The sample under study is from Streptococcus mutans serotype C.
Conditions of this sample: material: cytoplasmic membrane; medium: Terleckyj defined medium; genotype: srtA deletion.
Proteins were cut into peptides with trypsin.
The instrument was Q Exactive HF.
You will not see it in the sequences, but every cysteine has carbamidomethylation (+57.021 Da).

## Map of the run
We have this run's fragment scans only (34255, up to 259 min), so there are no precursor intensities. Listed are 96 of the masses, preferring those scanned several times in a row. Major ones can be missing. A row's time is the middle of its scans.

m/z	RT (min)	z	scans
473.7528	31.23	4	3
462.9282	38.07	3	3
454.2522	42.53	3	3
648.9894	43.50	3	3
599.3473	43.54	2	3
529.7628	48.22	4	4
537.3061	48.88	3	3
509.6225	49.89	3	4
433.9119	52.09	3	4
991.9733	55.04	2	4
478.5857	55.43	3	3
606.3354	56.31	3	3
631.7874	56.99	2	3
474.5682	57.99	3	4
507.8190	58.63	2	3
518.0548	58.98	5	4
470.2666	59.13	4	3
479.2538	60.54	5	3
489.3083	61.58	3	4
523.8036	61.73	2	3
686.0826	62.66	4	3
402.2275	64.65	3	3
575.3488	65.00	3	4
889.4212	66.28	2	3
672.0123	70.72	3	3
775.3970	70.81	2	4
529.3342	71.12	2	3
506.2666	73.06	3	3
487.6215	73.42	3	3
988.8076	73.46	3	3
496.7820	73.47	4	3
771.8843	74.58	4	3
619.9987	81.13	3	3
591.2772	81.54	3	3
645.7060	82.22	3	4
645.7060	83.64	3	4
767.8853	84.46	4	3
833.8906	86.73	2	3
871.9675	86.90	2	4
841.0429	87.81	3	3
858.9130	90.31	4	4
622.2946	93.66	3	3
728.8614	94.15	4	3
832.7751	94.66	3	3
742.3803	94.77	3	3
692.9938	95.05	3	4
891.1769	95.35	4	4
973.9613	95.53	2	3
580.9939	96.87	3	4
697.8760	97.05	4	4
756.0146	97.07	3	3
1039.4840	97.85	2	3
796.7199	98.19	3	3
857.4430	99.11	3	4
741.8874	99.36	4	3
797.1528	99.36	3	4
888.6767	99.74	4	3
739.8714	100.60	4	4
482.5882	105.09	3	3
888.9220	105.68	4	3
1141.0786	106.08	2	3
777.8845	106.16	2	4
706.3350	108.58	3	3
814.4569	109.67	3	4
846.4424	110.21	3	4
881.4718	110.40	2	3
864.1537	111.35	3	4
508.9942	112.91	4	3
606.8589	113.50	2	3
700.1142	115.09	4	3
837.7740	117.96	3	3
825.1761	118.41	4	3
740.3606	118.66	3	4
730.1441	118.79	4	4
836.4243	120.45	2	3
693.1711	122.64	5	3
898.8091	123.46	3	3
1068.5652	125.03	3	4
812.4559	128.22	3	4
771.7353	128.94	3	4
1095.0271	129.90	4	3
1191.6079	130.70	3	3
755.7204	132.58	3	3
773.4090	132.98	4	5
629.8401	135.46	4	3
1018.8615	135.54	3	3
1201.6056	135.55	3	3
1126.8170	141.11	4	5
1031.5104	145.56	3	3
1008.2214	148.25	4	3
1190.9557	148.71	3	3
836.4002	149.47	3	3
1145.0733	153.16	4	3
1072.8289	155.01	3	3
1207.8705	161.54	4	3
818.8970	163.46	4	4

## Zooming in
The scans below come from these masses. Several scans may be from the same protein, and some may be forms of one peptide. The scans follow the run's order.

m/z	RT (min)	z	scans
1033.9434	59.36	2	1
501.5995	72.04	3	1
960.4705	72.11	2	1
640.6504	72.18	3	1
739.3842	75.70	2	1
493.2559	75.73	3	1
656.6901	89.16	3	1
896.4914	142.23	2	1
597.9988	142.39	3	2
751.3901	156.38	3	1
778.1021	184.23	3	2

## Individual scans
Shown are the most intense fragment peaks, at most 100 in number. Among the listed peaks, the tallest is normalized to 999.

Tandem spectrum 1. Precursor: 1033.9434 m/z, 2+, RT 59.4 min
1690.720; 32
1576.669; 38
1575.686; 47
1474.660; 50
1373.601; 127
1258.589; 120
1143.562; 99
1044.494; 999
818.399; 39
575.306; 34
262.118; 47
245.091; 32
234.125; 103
Assignment: NFDDTTDDVPENETGLER
Reliability: 99%
Runners-up: none close
From: ATP-dependent DNA helicase (pcrA, A0AAX1K3J8)
Peak identities: 234.125 is a2, 245.091 is b2-NH3, 262.118 is b2, 575.306 is y5, 818.399 is y7, 1044.494 is y9, 1143.562 is y10, 1258.589 is y11, 1373.601 is y12, 1474.660 is y13, 1690.720 is y15

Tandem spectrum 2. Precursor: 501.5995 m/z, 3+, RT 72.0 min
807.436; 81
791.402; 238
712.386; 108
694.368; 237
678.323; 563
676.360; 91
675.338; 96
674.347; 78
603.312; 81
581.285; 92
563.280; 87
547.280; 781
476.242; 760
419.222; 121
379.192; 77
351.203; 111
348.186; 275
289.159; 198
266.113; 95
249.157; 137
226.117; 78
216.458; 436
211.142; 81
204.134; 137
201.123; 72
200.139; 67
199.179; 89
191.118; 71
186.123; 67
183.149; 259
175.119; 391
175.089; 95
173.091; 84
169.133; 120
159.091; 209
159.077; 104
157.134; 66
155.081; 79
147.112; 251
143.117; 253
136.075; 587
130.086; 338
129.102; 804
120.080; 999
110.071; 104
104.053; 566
Assignment: TTEGPLLIMAGAGSGK
Reliability: 99%
Runners-up: none close
From: ATP-dependent DNA helicase (pcrA, A0AAX1K3J8)
Peak identities: 104.053 is immonium M, 129.102 is y1-H2O, 130.086 is y1-NH3, 147.112 is y1, 155.081 is internal GP, 183.149 is internal PL-CO, 186.123 is y2-H2O, 204.134 is y2, 211.142 is internal PL, 348.186 is y4, 419.222 is y5, 476.242 is y6, 547.280 is y7, 581.285 is b6-H2O, 678.323 is y8, 694.368 is b7-H2O, 712.386 is b7, 791.402 is y9

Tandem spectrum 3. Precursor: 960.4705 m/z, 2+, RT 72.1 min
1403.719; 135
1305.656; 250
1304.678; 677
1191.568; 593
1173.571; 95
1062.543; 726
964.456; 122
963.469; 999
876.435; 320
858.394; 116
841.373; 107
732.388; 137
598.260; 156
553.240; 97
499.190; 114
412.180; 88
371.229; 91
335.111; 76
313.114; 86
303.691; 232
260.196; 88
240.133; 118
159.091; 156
Assignment: WGDGTVLEVSGSGSAQELK
Reliability: 90%
Runners-up: none close
From: ATP-dependent DNA helicase (pcrA, A0AAX1K3J8)
Peak identities: 159.091 is immonium W, 260.196 is y2, 371.229 is y3-H2O, 499.190 is b5-H2O, 598.260 is b6-H2O, 732.388 is y7, 858.394 is b8, 876.435 is y9, 963.469 is y10, 1062.543 is y11, 1173.571 is y12-H2O, 1191.568 is y12, 1304.678 is y13, 1403.719 is y14

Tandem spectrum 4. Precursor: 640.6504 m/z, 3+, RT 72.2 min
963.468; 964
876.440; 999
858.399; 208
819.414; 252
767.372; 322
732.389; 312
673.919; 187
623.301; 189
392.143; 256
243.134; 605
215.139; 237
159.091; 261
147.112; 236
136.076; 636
Same neutral mass as scan 3, at another charge and at about the same time. Shared peaks include scan 3's b8, y7, y9 and y10.
Assignment: WGDGTVLEVSGSGSAQELK
Reliability: 90%
Runners-up: none close
From: ATP-dependent DNA helicase (pcrA, A0AAX1K3J8)
Peak identities: 147.112 is y1, 159.091 is immonium W, 215.139 is internal LE-CO, 243.134 is internal LE, 732.389 is y7, 819.414 is y8, 858.399 is b8, 876.440 is y9, 963.468 is y10

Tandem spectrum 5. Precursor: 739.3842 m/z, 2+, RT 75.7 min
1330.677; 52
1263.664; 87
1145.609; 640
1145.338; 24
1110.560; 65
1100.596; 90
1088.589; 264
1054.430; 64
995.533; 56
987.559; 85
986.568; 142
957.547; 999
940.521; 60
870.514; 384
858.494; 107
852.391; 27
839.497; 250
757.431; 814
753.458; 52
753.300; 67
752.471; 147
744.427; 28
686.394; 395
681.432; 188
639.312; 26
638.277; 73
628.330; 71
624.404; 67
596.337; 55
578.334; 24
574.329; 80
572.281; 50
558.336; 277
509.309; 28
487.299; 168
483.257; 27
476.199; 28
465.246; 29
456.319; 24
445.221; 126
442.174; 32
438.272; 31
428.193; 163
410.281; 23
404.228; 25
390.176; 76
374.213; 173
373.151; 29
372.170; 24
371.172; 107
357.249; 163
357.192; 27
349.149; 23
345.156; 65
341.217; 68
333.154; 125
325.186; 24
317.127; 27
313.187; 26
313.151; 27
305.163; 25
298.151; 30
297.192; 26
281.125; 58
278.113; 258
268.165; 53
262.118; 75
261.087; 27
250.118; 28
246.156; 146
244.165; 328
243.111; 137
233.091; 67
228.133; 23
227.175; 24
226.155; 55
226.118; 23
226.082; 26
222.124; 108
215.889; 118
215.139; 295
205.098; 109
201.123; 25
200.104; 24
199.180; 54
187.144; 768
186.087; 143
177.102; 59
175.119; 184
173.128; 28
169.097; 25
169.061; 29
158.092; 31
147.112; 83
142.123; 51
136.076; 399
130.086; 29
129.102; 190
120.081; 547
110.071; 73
Assignment: FGQGMSLAQALQAR
Reliability: 99%
Runners-up: none close
From: ATP-dependent DNA helicase (pcrA, A0AAX1K3J8)
Peak identities: 120.081 is immonium F, 158.092 is y1-NH3, 173.128 is internal SL-CO, 175.119 is y1, 177.102 is a2, 186.087 is internal GQ, 200.104 is internal AQ, 201.123 is internal SL, 205.098 is b2, 243.111 is internal GQG, 246.156 is y2, 305.163 is a3, 313.187 is internal LAQ, 317.127 is internal QGM, 333.154 is b3, 357.192 is y3-NH3, 372.170 is b4-H2O, 373.151 is b4-NH3, 374.213 is y3, 390.176 is b4, 487.299 is y4, 558.336 is y5, 628.330 is y12-H2O²⁺, 686.394 is y6, 757.431 is y7, 870.514 is y8, 940.521 is y9-NH3, 957.547 is y9, 1088.589 is y10, 1145.609 is y11

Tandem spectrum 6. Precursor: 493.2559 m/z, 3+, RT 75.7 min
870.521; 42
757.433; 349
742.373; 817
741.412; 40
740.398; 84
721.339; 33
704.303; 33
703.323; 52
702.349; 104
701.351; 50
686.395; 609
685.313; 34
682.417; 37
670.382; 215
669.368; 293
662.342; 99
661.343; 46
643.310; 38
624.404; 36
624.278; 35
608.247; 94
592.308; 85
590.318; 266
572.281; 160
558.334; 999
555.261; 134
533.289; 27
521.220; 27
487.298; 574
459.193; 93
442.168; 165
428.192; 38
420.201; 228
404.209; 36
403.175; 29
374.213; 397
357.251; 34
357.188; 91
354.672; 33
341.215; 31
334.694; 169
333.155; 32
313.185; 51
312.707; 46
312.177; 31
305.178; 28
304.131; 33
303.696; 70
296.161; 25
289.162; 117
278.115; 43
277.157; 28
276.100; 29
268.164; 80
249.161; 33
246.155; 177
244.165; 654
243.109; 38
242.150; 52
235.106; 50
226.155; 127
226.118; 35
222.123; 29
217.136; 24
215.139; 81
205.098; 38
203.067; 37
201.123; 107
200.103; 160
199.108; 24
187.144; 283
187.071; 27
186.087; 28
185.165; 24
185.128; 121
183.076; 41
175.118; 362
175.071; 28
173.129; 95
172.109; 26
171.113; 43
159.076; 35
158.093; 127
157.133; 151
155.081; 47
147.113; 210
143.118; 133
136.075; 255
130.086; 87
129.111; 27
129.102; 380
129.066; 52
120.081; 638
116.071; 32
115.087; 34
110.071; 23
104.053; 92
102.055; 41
Same neutral mass as scan 5, in a different charge state and at about the same time. Recurring here: scan 5's y1, y2, y3, y4, y5, y6, y7 and y8.
Assignment: FGQGMSLAQALQAR
Reliability: 99%
Runners-up: none close
From: ATP-dependent DNA helicase (pcrA, A0AAX1K3J8)
Peak identities: 104.053 is immonium M, 120.081 is immonium F, 157.133 is internal LA-CO, 158.093 is y1-NH3, 172.109 is internal AQ-CO, 173.129 is internal SL-CO, 175.118 is y1, 185.128 is internal LA, 186.087 is internal GQ, 200.103 is internal AQ, 201.123 is internal SL, 205.098 is b2, 242.150 is internal LQ, 243.109 is internal GQG, 246.155 is y2, 276.100 is internal GMS, 313.185 is internal LAQ, 333.155 is b3, 357.188 is y3-NH3, 374.213 is y3, 487.298 is y4, 521.220 is b5, 558.334 is y5, 608.247 is b6, 669.368 is y6-NH3, 686.395 is y6, 703.323 is b7-H2O, 704.303 is b7-NH3, 721.339 is b7, 740.398 is y7-NH3, 757.433 is y7, 870.521 is y8
Apparently also in the isolation window: SDLKEQLAGLMGGR, 3+, precursor 492.26. Ions: 203.067 is b2, 289.162 is y3, 420.201 is y4, 533.289 is y5, 661.343 is y7

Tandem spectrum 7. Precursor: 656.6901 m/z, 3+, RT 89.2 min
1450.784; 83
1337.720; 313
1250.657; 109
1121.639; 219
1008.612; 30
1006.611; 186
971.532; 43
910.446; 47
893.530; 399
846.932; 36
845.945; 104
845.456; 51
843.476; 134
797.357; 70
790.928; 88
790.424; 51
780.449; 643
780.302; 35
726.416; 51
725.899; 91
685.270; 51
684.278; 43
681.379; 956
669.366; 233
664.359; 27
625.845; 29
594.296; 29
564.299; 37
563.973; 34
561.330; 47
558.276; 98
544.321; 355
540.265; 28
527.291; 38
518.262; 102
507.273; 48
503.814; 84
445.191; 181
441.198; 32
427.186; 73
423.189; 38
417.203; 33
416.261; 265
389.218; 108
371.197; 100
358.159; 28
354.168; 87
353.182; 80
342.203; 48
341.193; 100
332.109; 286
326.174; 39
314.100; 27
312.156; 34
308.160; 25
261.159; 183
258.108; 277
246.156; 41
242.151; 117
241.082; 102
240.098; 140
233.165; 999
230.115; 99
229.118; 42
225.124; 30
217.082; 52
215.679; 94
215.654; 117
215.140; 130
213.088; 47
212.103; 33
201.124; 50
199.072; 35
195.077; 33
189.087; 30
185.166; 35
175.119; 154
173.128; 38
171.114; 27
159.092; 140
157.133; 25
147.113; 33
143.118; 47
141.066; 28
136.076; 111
Assignment: FIQEISEDLLVHQGLAR
Reliability: 99%
Runners-up: none close
From: ATP-dependent DNA helicase (pcrA, A0AAX1K3J8)
Peak identities: 143.118 is internal GL-CO, 171.114 is internal GL, 173.128 is internal IS-CO, 175.119 is y1, 189.087 is internal SE-CO, 199.072 is internal SE-H2O, 201.124 is internal IS, 217.082 is internal SE, 229.118 is internal DL, 230.115 is internal QE-CO, 233.165 is a2, 240.098 is internal QE-H2O, 242.151 is internal IQ, 246.156 is y2, 258.108 is internal QE, 261.159 is b2, 314.100 is internal SED-H2O, 332.109 is internal SED, 341.193 is y6²⁺, 342.203 is internal DLL, 358.159 is internal EDL, 389.218 is b3, 416.261 is y4, 445.191 is internal ISED, 503.814 is y9²⁺, 518.262 is b4, 527.291 is y5-NH3, 544.321 is y5, 561.330 is y10²⁺, 625.845 is y11²⁺, 664.359 is y6-NH3, 669.366 is y12²⁺, 681.379 is y6, 725.899 is y13²⁺, 780.449 is y7, 790.424 is y14²⁺, 790.928 is y14²⁺ iso1, 845.456 is y15-H2O²⁺, 845.945 is y15-NH3²⁺, 893.530 is y8, 1006.611 is y9, 1121.639 is y10, 1337.720 is y12, 1450.784 is y13

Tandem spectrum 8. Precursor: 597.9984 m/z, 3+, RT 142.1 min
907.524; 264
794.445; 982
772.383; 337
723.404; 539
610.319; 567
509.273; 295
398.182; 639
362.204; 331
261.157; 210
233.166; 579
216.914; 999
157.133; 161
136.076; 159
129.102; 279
Assignment: FINPWNILAITFTNK
Reliability: 99%
Runners-up: none close
From: ATP-dependent DNA helicase (pcrA, A0AAX1K3J8)
Peak identities: 129.102 is y1-H2O, 233.166 is a2, 261.157 is b2, 362.204 is y3, 398.182 is internal NPW, 509.273 is y4, 610.319 is y5, 723.404 is y6, 772.383 is b6, 794.445 is y7, 907.524 is y8

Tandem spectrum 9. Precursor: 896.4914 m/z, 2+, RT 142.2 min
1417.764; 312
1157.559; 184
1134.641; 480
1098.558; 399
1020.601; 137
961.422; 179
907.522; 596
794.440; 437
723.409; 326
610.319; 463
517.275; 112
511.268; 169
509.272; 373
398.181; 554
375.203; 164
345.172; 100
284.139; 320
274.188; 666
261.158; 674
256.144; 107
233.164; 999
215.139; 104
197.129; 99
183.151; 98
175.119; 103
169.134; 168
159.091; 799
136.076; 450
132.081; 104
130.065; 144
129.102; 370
The same neutral mass as scan 8, at another charge and at about the same time. The peaks in common include scan 8's b2, y4, y5, y6, y7 and y8.
Assignment: FINPWNILAITFTNK
Reliability: 98%
Runners-up: none close
From: ATP-dependent DNA helicase (pcrA, A0AAX1K3J8)
Peak identities: 129.102 is y1-H2O, 159.091 is immonium W, 197.129 is internal IT-H2O, 215.139 is internal IT, 233.164 is a2, 256.144 is internal PW-CO, 261.158 is b2, 284.139 is internal PW, 345.172 is y3-NH3, 375.203 is b3, 398.181 is internal NPW, 509.272 is y4, 511.268 is internal INPW, 610.319 is y5, 723.409 is y6, 794.440 is y7, 907.522 is y8, 1020.601 is y9, 1134.641 is y10, 1417.764 is y12

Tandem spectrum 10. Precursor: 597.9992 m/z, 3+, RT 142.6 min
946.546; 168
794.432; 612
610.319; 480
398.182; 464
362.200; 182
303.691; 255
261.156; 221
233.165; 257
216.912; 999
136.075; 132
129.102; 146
Same precursor as scan 8. The peaks in common include that scan's b2, y3, y5 and y7.
Assignment: FINPWNILAITFTNK
Reliability: 90%
Runners-up: none close
From: ATP-dependent DNA helicase (pcrA, A0AAX1K3J8)
Peak identities: 129.102 is y1-H2O, 233.165 is a2, 261.156 is b2, 362.200 is y3, 398.182 is internal NPW, 610.319 is y5, 794.432 is y7

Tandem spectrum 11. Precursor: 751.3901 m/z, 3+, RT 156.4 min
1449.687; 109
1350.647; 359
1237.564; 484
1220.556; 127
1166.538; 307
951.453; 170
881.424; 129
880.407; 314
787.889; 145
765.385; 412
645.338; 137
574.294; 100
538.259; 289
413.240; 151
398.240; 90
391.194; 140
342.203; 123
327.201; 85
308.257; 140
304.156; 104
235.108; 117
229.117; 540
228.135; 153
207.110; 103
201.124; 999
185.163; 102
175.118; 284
Assignment: DIIAYLNVIANTADNISFER
Reliability: 99%
Runners-up: none close
From: a variant or close relative of ATP-dependent DNA helicase (pcrA, A0AAX1K3J8)
Peak identities: 175.118 is y1, 201.124 is a2, 207.110 is internal AY-CO, 228.135 is internal LN, 229.117 is b2, 235.108 is internal AY, 304.156 is y2, 327.201 is internal LNV, 342.203 is b3, 391.194 is internal YLN, 398.240 is internal NVIA, 413.240 is b4, 538.259 is y4, 765.385 is y6, 880.407 is y7, 951.453 is y8, 1166.538 is y10, 1220.556 is y11-NH3, 1237.564 is y11, 1350.647 is y12

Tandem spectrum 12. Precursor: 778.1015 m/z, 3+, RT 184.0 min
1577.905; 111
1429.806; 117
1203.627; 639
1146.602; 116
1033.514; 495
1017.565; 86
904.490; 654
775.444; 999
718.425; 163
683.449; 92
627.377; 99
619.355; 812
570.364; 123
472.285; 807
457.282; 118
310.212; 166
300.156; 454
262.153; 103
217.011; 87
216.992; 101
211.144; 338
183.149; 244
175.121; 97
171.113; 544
Assignment: GLEFPIVFLIGLEEGVFPLSR
Reliability: 99%
Runners-up: none close
From: ATP-dependent DNA helicase (pcrA, A0AAX1K3J8)
Peak identities: 171.113 is b2, 175.121 is y1, 183.149 is internal PI-CO, 211.144 is internal PI, 262.153 is y2, 300.156 is b3, 310.212 is internal PIV, 457.282 is internal FPIV, 472.285 is y4, 570.364 is internal PIVFL, 619.355 is y5, 683.449 is internal PIVFLI, 718.425 is y6, 775.444 is y7, 904.490 is y8, 1033.514 is y9, 1146.602 is y10, 1203.627 is y11, 1429.806 is y13

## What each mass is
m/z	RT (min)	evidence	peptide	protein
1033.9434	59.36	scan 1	NFDDTTDDVPENETGLER	pcrA
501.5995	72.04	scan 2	TTEGPLLIMAGAGSGK	pcrA
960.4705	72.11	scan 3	WGDGTVLEVSGSGSAQELK	pcrA
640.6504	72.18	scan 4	WGDGTVLEVSGSGSAQELK	pcrA
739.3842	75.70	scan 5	FGQGMSLAQALQAR	pcrA
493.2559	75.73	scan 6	FGQGMSLAQALQAR	pcrA
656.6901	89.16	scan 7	FIQEISEDLLVHQGLAR	pcrA
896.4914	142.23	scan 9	FINPWNILAITFTNK	pcrA
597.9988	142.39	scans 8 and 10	FINPWNILAITFTNK	pcrA
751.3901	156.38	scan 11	DIIAYLNVIANTADNISFER	a variant or close relative of pcrA
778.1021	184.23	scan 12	GLEFPIVFLIGLEEGVFPLSR	pcrA

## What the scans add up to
- Scans 1, 2, 3, 4, 5, 6, 7, 8, 9, 10, 11 and 12: 8 peptides of ATP-dependent DNA helicase (pcrA, A0AAX1K3J8) or of its close relatives.